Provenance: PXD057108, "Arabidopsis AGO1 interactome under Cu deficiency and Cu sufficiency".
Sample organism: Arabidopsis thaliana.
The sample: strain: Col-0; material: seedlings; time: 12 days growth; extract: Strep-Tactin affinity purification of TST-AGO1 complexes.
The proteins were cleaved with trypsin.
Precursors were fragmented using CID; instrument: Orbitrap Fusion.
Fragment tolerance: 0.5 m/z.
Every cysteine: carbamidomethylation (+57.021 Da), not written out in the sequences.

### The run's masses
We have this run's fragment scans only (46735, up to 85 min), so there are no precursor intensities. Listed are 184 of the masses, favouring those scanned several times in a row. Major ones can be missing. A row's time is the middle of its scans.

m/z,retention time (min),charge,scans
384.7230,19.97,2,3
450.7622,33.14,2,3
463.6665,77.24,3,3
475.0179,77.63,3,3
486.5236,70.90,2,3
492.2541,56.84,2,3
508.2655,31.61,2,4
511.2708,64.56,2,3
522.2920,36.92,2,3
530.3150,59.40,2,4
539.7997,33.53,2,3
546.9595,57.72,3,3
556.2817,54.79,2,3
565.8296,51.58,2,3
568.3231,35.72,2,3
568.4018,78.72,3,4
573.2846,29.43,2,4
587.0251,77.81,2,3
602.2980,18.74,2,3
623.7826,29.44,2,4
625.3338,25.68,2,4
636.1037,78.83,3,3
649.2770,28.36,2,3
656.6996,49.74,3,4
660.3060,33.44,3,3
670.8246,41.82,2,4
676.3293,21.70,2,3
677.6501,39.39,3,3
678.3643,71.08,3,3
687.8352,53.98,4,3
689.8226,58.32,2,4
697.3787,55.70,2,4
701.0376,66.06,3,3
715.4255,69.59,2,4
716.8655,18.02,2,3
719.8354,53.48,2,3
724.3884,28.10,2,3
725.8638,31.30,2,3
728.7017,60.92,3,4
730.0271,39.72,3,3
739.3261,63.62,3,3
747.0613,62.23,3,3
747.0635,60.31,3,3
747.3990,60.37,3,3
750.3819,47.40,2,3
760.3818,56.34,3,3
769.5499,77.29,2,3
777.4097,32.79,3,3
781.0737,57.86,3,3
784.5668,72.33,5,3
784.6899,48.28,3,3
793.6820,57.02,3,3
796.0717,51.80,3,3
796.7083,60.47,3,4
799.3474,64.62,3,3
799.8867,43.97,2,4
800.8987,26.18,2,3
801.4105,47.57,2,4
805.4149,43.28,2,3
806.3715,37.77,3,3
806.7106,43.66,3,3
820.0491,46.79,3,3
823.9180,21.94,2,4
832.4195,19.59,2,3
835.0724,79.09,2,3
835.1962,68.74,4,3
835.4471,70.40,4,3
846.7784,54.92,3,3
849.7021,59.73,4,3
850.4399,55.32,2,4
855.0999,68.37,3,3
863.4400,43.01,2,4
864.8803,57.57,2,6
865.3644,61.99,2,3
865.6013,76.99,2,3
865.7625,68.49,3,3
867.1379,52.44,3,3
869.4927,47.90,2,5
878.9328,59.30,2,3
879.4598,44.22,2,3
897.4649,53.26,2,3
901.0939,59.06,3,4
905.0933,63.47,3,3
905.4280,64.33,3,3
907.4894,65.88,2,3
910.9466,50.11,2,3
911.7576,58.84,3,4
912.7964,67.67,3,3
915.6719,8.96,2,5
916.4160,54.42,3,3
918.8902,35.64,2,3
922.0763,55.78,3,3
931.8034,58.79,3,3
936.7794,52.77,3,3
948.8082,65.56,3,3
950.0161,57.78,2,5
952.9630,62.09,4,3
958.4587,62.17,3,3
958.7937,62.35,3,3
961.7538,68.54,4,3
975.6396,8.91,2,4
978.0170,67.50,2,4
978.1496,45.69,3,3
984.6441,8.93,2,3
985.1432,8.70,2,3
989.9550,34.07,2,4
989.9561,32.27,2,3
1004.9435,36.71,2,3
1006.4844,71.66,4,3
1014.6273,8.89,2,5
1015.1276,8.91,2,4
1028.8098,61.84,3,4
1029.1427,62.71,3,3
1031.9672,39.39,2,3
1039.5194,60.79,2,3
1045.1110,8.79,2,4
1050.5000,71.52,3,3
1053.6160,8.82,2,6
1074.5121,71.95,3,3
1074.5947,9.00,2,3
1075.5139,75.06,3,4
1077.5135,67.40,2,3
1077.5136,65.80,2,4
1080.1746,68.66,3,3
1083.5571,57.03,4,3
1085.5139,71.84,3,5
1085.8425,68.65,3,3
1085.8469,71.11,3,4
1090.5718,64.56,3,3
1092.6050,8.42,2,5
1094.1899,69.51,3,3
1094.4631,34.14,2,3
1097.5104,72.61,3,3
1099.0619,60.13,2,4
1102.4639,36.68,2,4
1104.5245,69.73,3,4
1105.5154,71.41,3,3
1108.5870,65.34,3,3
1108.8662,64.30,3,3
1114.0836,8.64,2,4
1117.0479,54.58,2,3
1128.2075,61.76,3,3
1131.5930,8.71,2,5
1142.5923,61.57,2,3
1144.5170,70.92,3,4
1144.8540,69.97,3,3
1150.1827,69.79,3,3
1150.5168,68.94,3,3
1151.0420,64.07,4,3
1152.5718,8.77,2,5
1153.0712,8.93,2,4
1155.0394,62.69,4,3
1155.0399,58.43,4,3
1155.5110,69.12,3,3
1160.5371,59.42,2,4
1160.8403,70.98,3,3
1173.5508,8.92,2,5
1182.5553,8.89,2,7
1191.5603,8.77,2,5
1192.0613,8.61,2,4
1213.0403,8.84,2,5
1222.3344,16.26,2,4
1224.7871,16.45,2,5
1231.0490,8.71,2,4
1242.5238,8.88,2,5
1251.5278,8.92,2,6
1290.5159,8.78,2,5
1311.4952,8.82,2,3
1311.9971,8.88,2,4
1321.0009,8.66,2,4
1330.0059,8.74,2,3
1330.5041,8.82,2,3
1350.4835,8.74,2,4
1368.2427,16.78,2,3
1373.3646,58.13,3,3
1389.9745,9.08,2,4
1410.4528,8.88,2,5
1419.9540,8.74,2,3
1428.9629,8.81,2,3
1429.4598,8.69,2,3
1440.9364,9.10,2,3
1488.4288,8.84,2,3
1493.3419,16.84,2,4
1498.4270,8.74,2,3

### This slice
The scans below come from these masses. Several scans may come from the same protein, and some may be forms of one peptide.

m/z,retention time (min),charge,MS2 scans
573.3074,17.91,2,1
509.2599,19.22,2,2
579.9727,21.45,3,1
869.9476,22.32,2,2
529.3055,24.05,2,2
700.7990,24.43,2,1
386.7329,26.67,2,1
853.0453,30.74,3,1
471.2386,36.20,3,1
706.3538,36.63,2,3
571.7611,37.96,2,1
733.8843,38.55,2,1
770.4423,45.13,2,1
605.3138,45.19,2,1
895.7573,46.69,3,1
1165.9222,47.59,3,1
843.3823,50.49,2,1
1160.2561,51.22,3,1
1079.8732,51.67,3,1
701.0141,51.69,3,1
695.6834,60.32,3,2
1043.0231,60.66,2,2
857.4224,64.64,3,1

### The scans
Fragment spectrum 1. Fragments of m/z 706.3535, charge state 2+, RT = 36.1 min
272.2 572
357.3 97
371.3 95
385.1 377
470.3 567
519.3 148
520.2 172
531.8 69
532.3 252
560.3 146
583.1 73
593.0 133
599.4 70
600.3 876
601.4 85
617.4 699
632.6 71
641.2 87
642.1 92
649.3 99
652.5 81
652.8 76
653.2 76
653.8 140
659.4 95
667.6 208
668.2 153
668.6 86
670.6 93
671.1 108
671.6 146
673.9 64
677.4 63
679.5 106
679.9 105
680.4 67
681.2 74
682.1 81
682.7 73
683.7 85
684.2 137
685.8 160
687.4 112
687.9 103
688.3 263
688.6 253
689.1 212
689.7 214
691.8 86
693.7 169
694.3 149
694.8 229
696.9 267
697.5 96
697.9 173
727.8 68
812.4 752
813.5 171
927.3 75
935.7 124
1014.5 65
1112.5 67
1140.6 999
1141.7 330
Peptide call: LRQSDYFTEPR 0.99
Marked peaks:
ion	m/z
y2+	272.2
b5+	600.3
b5+ isotope	601.4
y5+	649.3
precursor-H2O++	697.5
y6+	812.4
y6+ isotope	813.5
y7+	927.3
y8+	1014.5
a9+	1112.5
b9+	1140.6
b9+ isotope	1141.7

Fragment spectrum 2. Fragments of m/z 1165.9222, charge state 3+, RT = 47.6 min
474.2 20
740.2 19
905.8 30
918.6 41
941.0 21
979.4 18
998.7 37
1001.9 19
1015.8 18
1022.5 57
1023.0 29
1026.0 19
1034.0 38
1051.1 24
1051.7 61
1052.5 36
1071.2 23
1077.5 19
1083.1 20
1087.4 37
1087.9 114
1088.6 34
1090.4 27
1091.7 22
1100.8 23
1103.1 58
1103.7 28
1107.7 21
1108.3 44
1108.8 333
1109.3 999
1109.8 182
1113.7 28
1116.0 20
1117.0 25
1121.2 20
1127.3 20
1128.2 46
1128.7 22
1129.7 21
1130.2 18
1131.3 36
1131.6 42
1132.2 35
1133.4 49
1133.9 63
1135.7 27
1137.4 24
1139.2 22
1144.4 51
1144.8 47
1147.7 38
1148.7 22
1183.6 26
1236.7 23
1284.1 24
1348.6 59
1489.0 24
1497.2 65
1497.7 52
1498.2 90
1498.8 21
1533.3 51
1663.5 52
Peptide call: AVPYAPTVEADTGTGTQPAGKLESISAM(ox)PAYKEK as its M+1 isotope 0.60; something unlisted 0.40
Marked peaks:
ion	m/z
y17++	918.6
y32+++	1109.3
b23++	1128.2
y25++	1284.1
y26++	1348.6
y29++	1497.2

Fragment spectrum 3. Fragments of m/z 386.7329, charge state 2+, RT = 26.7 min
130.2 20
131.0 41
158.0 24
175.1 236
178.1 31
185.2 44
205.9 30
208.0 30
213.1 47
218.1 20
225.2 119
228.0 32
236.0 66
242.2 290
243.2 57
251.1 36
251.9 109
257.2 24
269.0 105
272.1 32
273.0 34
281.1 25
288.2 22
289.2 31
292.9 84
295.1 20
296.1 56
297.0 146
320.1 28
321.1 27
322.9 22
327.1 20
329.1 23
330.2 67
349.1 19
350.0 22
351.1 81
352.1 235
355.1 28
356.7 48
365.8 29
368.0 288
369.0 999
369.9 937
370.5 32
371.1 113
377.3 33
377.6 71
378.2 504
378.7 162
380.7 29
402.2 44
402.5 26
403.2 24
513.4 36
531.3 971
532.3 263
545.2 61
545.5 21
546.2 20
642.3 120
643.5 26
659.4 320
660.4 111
Peptide call: IQELAAK 0.80; something unlisted 0.20
Marked peaks:
ion	m/z
y2+	218.1
b2-NH3+	225.2
b2+	242.2
y3+	289.2
y4+	402.2
y5+	531.3
y5+ isotope	532.3
y6-NH3+	642.3
y6+	659.4
y6+ isotope	660.4

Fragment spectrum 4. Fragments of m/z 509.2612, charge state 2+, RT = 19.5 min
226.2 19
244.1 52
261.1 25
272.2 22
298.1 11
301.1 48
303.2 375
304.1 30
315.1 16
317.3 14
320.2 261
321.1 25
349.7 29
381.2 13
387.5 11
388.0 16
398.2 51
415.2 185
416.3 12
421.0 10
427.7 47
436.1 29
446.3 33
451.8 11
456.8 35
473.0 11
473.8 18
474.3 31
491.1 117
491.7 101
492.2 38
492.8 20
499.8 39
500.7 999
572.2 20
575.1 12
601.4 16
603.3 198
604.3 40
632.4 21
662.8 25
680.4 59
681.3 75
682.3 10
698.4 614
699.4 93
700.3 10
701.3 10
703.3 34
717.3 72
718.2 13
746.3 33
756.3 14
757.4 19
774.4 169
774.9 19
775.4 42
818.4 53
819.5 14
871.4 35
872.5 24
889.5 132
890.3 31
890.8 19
Peptide call: YRPGENGPK 0.99
Marked peaks:
ion	m/z
y2+	244.1
y3+	301.1
b2-NH3+	303.2
b2+	320.2
y7++	349.7
y4-NH3+	398.2
y4+	415.2
y4+ isotope	416.3
a4+	446.3
b4+	474.3
precursor-H2O++	500.7
b5+	603.3
b5+ isotope	604.3
y7-H2O+	680.4
y7-NH3+	681.3
y7-NH3+ isotope	682.3
y7+	698.4
y7+ isotope	699.4
b6+	717.3
b6+ isotope	718.2
b7+	774.4
b8+	871.4
b8+ isotope	872.5

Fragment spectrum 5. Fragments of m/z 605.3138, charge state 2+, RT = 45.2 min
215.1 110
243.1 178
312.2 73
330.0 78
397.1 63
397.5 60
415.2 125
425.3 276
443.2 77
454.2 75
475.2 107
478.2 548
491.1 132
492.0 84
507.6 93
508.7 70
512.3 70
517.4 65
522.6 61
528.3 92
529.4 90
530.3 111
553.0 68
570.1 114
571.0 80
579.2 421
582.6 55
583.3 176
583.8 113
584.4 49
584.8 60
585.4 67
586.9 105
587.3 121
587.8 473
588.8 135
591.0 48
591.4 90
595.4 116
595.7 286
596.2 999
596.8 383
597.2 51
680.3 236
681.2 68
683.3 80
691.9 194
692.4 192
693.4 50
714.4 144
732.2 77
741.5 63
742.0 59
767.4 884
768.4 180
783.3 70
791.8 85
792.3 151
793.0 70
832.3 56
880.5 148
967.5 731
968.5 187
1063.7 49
Peptide call: LESISAMPAYK 0.99
Marked peaks:
ion	m/z
a2+	215.1
b2+	243.1
b3-H2O+	312.2
b3+	330.0
a4+	415.2
b4-H2O+	425.3
b4+	443.2
y9-H2O++	475.2
y4+	478.2
b5-H2O+	512.3
b5+	530.3
b6-H2O+	583.3
precursor-H2O++	596.2
y6+	680.3
y6+ isotope	681.2
b7-H2O+	714.4
b7+	732.2
y7+	767.4
y7+ isotope	768.4
y8+	880.5
y9+	967.5
y9+ isotope	968.5

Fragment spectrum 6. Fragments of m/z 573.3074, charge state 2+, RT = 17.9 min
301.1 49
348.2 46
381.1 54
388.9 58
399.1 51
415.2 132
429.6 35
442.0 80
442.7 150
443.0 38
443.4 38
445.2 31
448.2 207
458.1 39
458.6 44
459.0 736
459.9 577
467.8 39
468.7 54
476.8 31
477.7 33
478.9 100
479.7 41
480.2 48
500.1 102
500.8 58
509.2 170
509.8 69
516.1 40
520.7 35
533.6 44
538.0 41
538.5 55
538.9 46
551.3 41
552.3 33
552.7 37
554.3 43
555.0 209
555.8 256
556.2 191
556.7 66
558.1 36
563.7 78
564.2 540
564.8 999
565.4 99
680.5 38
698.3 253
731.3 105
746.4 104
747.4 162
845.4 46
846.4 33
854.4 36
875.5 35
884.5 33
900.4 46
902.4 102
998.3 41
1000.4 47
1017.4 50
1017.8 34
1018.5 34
Against scan 4, the neutral mass is about 128.09 Da heavier. Shared peaks include scan 4's y3+, y4+ and y7+. Moved by the same mass: scan 4's b2+ to 448.2 (b3+ here), b5+ to 731.3 (b6+ here), b6+ to 845.4 (b7+ here), b7+ to 902.4 (b8+ here).
Peptide call: KYRPGENGPK 0.99
Marked peaks:
ion	m/z
y3+	301.1
y4+	415.2
b3+	448.2
b9++ or y9-H2O++	500.1
y9++	509.2
precursor-H2O++	564.2
y7+	698.3
b6+	731.3
b7+	845.4
y8+	854.4
b8-H2O+	884.5
b8+	902.4
y9-NH3+	1000.4
y9+	1017.4

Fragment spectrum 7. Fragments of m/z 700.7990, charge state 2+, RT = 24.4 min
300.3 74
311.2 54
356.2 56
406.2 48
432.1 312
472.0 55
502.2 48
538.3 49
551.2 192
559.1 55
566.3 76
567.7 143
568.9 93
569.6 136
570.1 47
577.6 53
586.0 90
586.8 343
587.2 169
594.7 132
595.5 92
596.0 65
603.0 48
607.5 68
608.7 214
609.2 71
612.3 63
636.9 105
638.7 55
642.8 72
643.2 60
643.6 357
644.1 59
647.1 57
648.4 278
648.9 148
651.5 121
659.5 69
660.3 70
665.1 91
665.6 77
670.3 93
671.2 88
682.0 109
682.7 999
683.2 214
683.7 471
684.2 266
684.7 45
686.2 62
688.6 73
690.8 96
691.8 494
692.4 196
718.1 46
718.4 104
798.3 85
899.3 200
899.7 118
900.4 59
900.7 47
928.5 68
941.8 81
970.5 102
Peptide call: SPDMATDAANHDR 0.99
Marked peaks:
ion	m/z
b3+	300.3
b5+	502.2
y5+	612.3
y6+	683.2
precursor-H2O++	691.8
b7+	718.4
y7+	798.3
y8+	899.3
y9+	970.5

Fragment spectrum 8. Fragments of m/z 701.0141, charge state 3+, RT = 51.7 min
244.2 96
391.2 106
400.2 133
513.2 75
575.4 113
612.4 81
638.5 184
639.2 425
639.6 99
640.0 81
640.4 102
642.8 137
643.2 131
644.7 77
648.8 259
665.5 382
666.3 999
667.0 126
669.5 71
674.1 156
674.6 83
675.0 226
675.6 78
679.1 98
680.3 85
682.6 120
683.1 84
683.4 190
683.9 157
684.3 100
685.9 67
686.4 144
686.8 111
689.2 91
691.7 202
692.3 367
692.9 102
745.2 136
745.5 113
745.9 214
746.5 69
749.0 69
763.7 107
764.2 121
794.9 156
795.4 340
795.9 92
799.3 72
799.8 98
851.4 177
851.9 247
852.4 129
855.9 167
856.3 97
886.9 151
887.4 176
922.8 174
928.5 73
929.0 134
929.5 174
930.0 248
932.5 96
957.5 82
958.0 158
Peptide call: AGEAAIVYEHGADIEALM(ox)PK 0.99
Marked peaks:
ion	m/z
y2+	244.2
y3+	391.2
b5+	400.2
b6+	513.2
y5+	575.4
b7+	612.4
b13++	642.8
y6-H2O+	686.4
y13++	745.5
b15++	764.2
y14++	794.9
y15++	851.4
b17++	855.9
y16++	886.9
y17++	922.8
b18++	929.5
y8+	932.5

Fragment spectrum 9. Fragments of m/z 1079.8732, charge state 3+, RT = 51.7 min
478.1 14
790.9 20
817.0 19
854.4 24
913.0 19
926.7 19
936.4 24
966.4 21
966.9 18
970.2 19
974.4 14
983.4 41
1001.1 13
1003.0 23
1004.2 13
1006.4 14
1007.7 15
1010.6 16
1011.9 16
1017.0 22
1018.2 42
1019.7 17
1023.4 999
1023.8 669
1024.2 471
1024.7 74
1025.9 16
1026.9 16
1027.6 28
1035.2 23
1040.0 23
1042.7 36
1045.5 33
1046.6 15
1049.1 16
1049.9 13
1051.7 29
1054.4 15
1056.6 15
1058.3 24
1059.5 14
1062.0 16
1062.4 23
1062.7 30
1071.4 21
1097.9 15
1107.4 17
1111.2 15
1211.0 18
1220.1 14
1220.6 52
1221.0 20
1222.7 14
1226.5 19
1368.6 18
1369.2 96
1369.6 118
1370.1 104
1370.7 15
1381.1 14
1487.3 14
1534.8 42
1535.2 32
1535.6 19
Peptide call: AVPYAPTVEADTGTGTQPAGKLESISAM(ox)PAYK 0.60; something unlisted 0.40
Marked peaks:
ion	m/z
y16++	854.4
y9-NH3+	966.4
y20-H2O++	1003.0
y30+++	1023.4
y21++	1062.7
y24++	1220.6
y27++	1369.2

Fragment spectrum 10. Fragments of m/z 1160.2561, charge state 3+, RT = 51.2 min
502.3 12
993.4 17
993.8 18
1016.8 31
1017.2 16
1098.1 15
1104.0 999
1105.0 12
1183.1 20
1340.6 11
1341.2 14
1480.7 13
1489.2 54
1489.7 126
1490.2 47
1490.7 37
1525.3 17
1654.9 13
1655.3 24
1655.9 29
Peptide call: AVPYAPTVEADTGTGTQPAGKLESISAMPAYKEK 0.60; something unlisted 0.40
Marked peaks:
ion	m/z
b5+	502.3
y21++ or y32+++	1104.0
y29++	1489.7
y32++	1655.3

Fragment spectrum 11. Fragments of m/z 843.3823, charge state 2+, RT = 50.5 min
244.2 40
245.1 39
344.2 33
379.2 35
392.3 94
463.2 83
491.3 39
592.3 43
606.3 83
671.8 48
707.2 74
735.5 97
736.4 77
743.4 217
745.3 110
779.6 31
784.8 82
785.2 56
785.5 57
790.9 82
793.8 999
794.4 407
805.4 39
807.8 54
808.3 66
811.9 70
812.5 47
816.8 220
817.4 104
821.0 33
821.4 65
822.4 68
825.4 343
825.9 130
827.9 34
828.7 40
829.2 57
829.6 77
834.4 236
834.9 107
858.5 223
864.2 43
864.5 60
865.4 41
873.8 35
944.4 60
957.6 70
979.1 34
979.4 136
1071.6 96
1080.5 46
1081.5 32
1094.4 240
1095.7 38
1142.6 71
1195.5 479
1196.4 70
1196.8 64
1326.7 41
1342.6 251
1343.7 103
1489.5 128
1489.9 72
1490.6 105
Peptide call: VPFFTDDEESSSTPK 0.99
Marked peaks:
ion	m/z
y2+	244.2
b3+	344.2
a4+	463.2
b4+	491.3
b5+	592.3
y6+	606.3
y12++	671.8
b6+	707.2
y7+	735.5
y13++	745.3
y14-H2O++	784.8
y14++	793.8
b7-NH3+	805.4
b7+	822.4
precursor-H2O++	834.4
y8+	864.5
y8+ isotope	865.4
y9+	979.4
b9+	1080.5
b9+ isotope	1081.5
y10+	1094.4
y11+	1195.5
y11+ isotope	1196.4
y12+	1342.6
y12+ isotope	1343.7
y13+	1489.5

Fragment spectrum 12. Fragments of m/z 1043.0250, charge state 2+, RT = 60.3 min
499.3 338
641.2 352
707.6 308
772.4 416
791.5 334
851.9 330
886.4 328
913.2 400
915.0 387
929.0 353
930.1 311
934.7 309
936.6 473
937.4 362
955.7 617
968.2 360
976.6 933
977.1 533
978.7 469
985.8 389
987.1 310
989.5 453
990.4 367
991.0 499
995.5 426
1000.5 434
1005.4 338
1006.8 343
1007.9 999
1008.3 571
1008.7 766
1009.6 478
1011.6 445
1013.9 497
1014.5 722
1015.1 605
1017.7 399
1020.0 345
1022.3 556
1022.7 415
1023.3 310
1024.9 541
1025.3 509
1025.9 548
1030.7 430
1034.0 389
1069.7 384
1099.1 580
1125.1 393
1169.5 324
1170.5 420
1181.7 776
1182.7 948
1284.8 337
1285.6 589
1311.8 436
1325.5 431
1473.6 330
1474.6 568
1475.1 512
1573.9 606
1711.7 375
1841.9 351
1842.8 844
Peptide call: AGEAAIVYEHGADIEALMPK 0.90
Marked peaks:
ion	m/z
b9-H2O+	886.4
precursor-H2O++	1034.0
b12+	1169.5
y11+	1181.7
b13+	1284.8
y13+	1473.6
b18+	1841.9

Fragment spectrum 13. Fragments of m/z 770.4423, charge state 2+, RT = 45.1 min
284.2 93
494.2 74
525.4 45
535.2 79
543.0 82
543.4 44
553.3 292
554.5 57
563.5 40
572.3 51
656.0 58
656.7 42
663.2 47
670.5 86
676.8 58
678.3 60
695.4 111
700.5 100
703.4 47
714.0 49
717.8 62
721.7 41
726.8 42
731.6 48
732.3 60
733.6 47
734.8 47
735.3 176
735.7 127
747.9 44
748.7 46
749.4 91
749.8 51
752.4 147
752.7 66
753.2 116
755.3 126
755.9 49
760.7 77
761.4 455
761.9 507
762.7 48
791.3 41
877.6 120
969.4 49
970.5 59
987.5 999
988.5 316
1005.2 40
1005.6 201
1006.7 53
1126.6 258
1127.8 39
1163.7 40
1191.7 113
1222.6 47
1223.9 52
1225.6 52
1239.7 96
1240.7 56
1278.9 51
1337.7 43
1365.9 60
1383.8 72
Peptide call: ALVIRPVQQWSSR 0.99
Marked peaks:
ion	m/z
b3+	284.2
a5+	525.4
y4+	535.2
b5+	553.3
y9++	572.3
y5+	663.2
y11++	678.3
b7-H2O+	731.6
y12++	735.3
b7+	749.4
precursor-H2O++	761.9
b8+	877.6
y8-H2O+	969.4
y8-NH3+	970.5
y8+	987.5
y8+ isotope	988.5
b9+	1005.6
b9+ isotope	1006.7
y9-NH3+	1126.6
y9-NH3+ isotope	1127.8
a10+	1163.7
b10+	1191.7
y10-NH3+	1239.7
y10-NH3+ isotope	1240.7
y11-H2O+	1337.7
b12+	1365.9

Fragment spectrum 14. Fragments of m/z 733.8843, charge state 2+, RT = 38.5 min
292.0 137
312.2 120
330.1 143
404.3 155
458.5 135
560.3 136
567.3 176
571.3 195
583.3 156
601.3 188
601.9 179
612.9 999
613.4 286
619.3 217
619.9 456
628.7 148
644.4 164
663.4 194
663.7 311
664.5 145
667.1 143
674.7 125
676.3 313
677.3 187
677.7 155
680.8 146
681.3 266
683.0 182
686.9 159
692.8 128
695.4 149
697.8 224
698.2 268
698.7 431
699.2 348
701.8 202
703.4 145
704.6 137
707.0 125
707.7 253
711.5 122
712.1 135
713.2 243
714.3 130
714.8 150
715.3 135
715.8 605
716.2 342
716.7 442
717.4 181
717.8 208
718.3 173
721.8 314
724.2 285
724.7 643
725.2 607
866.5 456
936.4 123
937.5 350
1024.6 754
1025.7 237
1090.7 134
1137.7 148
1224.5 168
Against scan 5, this peptide measures about 257.14 Da heavier. The peaks in common include scan 5's b3+. Moved by the same mass: scan 5's y6+ to 937.5 (y8+ here), y7+ to 1024.6 (y9+ here), y8+ to 1137.7 (y10+ here), y9+ to 1224.5 (y11+ here).
Peptide call: LESISAMPAYKEK 0.99
Marked peaks:
ion	m/z
b3-H2O+	312.2
b3+	330.1
y3+	404.3
y4+	567.3
b6-H2O+	583.3
b6+	601.3
y11++	612.9
precursor-H2O++	724.7
y7+	866.5
y8+	937.5
y9+	1024.6
y9+ isotope	1025.7
y10+	1137.7
y11+	1224.5

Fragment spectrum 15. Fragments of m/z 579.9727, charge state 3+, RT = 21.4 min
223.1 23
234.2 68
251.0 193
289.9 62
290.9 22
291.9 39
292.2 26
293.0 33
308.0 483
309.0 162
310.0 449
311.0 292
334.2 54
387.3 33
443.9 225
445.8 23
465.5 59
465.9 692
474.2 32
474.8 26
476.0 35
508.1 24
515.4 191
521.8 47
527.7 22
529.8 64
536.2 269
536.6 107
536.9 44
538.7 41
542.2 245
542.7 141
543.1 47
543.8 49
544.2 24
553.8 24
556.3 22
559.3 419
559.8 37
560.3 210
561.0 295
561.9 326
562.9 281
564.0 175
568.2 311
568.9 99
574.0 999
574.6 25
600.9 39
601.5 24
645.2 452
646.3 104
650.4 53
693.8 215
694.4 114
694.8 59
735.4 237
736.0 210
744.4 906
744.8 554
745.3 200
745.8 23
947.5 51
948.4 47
Peptide call: IHTSVNANQKPNGTTR 0.99
Marked peaks:
ion	m/z
a2+	223.1
b2+	251.0
b3-H2O+	334.2
precursor-H2O+++	574.0
y11++	600.9
y6+	645.2
y6+ isotope	646.3
y12++	650.4
y13++	693.8
y14-H2O++	735.4
y14++	744.4
b9-H2O+	947.5

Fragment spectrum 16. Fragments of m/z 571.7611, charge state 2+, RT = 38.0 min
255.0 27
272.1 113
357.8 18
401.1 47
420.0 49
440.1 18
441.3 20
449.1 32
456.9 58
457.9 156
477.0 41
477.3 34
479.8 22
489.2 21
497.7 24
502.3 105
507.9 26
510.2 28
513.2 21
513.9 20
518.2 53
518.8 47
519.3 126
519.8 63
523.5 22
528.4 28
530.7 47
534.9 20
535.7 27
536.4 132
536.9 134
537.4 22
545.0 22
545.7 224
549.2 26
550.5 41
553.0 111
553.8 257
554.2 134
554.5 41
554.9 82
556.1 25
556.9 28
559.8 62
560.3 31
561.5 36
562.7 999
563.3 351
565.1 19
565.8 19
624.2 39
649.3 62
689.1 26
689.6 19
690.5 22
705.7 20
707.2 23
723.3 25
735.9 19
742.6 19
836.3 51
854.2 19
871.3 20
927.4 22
Relative to scan 1, this peptide measures about 269.18 Da lighter. Recurring here: that scan's y2+, y5+ and y7+. Shifted by that mass: scan 1's b9+ to 871.3 (b7+ here).
Peptide call: QSDYFTEPR 0.99
Marked peaks:
ion	m/z
y2+	272.1
y3+	401.1
y4+	502.3
precursor-H2O++	562.7
b5-NH3+	624.2
y5+	649.3
b7+	871.3
y7+	927.4

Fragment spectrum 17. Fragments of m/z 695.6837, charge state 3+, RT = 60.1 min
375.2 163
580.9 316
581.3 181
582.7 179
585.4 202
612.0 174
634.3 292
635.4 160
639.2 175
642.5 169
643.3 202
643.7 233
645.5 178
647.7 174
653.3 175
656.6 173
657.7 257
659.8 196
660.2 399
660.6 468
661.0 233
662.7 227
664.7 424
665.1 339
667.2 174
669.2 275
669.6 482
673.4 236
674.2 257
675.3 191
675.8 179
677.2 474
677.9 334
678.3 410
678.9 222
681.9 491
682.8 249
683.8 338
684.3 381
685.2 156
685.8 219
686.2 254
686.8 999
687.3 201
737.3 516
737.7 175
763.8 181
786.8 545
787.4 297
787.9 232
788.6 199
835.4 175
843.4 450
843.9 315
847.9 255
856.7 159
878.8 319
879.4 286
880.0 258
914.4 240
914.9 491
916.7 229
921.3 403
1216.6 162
Relative to scan 8, the neutral mass is about 15.99 Da lighter. Recurring here: that scan's b15++. Moved by the same mass, divided by the ion's charge: that scan's b18++ to 921.3, y3+ to 375.2, y8+ to 916.7, y13++ to 737.3, y14++ to 786.8.
Peptide call: AGEAAIVYEHGADIEALMPK 0.99
Marked peaks:
ion	m/z
y3+	375.2
b12++	585.4
y18+++	653.3
y13++	737.3
b15++	763.8
y14++	786.8
y15++	843.4
y16++	878.8
y17++	914.9
y8+	916.7
b18++	921.3

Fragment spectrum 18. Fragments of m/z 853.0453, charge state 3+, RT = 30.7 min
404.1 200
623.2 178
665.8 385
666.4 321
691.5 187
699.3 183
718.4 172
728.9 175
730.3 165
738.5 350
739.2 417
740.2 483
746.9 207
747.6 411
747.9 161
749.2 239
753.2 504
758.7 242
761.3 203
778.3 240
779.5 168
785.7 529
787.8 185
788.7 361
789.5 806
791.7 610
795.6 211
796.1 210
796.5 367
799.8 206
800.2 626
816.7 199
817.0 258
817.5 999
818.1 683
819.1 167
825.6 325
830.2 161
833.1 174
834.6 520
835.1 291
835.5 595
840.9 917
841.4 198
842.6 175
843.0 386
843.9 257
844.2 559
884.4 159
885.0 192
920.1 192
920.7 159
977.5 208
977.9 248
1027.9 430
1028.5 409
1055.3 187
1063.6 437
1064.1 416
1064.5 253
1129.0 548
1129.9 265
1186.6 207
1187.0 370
Peptide call: SPDMATDAANHDRNGNGELGATGER as its M+1 isotope 0.98
Marked peaks:
ion	m/z
y13++	665.8
b7+	718.4
b14++	749.2
y22+++	753.2
a8+	761.3
y23+++ or y15++	791.7
b16++	834.6
y17++	884.4
y18++	920.1
y19++	977.5
y20++	1027.9
y21++	1063.6
y22++	1129.0
y23++	1187.0

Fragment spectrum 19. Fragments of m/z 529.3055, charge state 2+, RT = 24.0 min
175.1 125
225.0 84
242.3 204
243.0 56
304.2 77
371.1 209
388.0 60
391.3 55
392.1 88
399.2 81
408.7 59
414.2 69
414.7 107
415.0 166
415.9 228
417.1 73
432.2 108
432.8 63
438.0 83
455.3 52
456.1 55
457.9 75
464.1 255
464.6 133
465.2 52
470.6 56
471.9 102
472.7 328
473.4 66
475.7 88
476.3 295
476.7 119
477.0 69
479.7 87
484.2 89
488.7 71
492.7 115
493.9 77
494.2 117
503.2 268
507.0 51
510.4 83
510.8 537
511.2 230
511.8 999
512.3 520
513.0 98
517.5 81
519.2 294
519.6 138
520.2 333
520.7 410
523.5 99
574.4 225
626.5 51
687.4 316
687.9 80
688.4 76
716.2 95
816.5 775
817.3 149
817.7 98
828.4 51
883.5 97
Peptide call: IQELAAKER 0.99
Marked peaks:
ion	m/z
y1+	175.1
b2-NH3+	225.0
b2+	242.3
y2+	304.2
b3+	371.1
y7++	408.7
y3-H2O+	414.2
y3+	432.2
y8++	472.7
b4+	484.2
y4+	503.2
precursor-H2O++	520.7
y5+	574.4
b6+	626.5
y6+	687.4
y7+	816.5
y7+ isotope	817.3
b8+	883.5

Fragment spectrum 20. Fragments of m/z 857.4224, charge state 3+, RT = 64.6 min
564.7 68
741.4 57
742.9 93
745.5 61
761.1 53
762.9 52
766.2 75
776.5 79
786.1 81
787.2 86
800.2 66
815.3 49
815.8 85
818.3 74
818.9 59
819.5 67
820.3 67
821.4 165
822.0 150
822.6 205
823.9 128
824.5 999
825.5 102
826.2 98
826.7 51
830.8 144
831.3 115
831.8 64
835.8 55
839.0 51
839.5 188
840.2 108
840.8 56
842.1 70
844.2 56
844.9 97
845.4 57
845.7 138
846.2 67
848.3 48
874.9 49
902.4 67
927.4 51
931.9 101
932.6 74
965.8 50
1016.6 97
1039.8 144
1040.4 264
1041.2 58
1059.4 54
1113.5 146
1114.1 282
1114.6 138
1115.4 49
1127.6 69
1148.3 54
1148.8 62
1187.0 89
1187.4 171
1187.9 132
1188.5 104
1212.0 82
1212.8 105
Peptide call: VPFFTDDEESSSTPKADALFIPR as its M+1 isotope 0.90
Marked peaks:
ion	m/z
y14++	745.5
y22+++	824.5
y7+	831.3
y8+	902.4
b17++	927.4
y17++	931.9
y19++	1040.4
y20++	1113.5
y10+	1127.6
y21++	1187.4

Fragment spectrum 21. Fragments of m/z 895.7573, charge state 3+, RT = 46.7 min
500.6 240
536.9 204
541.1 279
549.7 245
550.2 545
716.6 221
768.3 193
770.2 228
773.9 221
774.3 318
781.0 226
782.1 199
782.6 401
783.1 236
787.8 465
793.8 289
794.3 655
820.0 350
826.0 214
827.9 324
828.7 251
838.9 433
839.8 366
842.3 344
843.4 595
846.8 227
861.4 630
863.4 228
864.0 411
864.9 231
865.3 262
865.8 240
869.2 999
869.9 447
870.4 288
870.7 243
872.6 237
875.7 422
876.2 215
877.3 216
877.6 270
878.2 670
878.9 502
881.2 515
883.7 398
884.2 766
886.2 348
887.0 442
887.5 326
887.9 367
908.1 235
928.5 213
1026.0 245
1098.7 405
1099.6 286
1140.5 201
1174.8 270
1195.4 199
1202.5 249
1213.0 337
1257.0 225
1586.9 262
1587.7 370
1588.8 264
Peptide call: YRPGENGPKVPFFTDDEESSSTPK as its M+1 isotope 0.30; something unlisted 0.70
Marked peaks:
ion	m/z
b9++	500.6
b10++	550.2
b7+	774.3
b21+++	781.0
y14++	794.3
y15++	843.4
b23+++	846.8
b10+	1098.7
b10+ isotope	1099.6
y11+	1195.4
y14+	1586.9

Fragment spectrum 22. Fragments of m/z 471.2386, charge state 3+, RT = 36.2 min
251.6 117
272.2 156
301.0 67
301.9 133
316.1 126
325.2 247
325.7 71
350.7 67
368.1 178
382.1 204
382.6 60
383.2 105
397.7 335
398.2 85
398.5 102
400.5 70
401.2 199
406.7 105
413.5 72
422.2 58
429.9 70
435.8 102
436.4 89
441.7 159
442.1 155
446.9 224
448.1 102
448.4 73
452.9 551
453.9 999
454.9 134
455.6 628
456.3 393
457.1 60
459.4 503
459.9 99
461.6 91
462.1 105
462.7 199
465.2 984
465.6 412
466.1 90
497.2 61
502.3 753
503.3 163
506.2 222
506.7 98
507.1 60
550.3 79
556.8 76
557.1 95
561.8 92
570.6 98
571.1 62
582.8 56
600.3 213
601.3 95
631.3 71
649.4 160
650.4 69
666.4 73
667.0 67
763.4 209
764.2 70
Same neutral mass as scan 1, at another charge and at about the same time. Shared peaks include that scan's b5+, y2+ and y5+.
Peptide call: LRQSDYFTEPR 0.99
Marked peaks:
ion	m/z
y4++	251.6
y2+	272.2
y5++	325.2
b6++	382.1
y3+	401.2
y6++	406.7
b7-H2O++	446.9
b7++	455.6
precursor-H2O+++	465.2
y4+	502.3
y4+ isotope	503.3
b8++	506.2
b9-H2O++	561.8
b5+	600.3
b5+ isotope	601.3
y5+	649.4
y5+ isotope	650.4
b6+	763.4
b6+ isotope	764.2

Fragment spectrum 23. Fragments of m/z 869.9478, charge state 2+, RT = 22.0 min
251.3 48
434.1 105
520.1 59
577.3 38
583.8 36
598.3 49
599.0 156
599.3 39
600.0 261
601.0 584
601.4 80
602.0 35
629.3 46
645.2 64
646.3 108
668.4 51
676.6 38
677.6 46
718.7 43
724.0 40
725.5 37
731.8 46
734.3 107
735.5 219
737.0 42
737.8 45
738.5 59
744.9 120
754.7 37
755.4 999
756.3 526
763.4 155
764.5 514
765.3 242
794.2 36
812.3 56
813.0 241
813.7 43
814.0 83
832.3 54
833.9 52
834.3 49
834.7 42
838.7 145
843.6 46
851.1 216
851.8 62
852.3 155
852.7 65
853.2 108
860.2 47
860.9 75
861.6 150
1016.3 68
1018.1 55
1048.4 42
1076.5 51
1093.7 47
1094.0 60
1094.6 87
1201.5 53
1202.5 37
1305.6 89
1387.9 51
Peptide call: IHTSVNANQKPN(deam)GTTR 0.80; IHTSVNAN(deam)QKPNGTTR 0.05; something unlisted 0.15
Marked peaks (top candidate):
ion	m/z
b2+	251.3
y4+	434.1
b5-H2O+	520.1
y11++	601.0
y6-NH3+	629.3
y6+	646.3
y14++	744.9
precursor-H2O++	860.9
b10-NH3+	1076.5
b10+	1093.7
y11+	1201.5
y11+ isotope	1202.5
b12+	1305.6

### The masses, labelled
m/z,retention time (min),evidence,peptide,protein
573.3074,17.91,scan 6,KYRPGENGPK,NUP98A
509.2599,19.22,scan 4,YRPGENGPK,NUP98A
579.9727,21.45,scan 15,IHTSVNANQKPNGTTR,NUP98A
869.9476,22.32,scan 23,IHTSVNANQKPN(deam)GTTR (site uncertain),NUP98A
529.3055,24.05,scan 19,IQELAAKER,NUP98A (or a close relative)
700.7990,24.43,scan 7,SPDMATDAANHDR,NUP98A
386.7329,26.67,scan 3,IQELAAK (uncertain),"NUP98A (or a close relative), if the peptide is right"
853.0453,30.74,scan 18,SPDMATDAANHDRNGNGELGATGER as its M+1 isotope,NUP98A
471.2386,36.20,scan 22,LRQSDYFTEPR,NUP98A
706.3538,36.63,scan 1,LRQSDYFTEPR,NUP98A
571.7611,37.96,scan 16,QSDYFTEPR,NUP98A
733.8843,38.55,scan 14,LESISAMPAYKEK,NUP98A
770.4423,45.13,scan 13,ALVIRPVQQWSSR,NUP98A
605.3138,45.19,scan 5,LESISAMPAYK,NUP98A
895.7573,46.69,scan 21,YRPGENGPKVPFFTDDEESSSTPK as its M+1 isotope (only a guess),"NUP98A, if the peptide is right"
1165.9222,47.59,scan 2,AVPYAPTVEADTGTGTQPAGKLESISAM(ox)PAYKEK as its M+1 isotope (uncertain),"NUP98A, if the peptide is right"
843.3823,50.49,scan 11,VPFFTDDEESSSTPK,NUP98A
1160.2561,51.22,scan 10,AVPYAPTVEADTGTGTQPAGKLESISAMPAYKEK (uncertain),"NUP98A, if the peptide is right"
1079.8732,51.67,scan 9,AVPYAPTVEADTGTGTQPAGKLESISAM(ox)PAYK (uncertain),"NUP98A, if the peptide is right"
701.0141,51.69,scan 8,AGEAAIVYEHGADIEALM(ox)PK,NUP98A
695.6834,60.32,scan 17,AGEAAIVYEHGADIEALMPK,NUP98A
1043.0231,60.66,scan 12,AGEAAIVYEHGADIEALMPK,NUP98A
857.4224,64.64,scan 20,VPFFTDDEESSSTPKADALFIPR as its M+1 isotope,NUP98A

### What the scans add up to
- Scans 1, 4, 5, 6, 7, 8, 11, 12, 13, 14, 15, 16, 17, 18, 19, 20, 22 and 23: 14 peptides of Nuclear pore complex protein NUP98A (NUP98A, Q8RY25). These scans cover residues 369-381, 734-766, 771-783, 804-844 and 863-902 of its 1041 residues. 1 of the peptides could also come from a close relative. Scans 2, 3, 9, 10 and 21 may belong here too.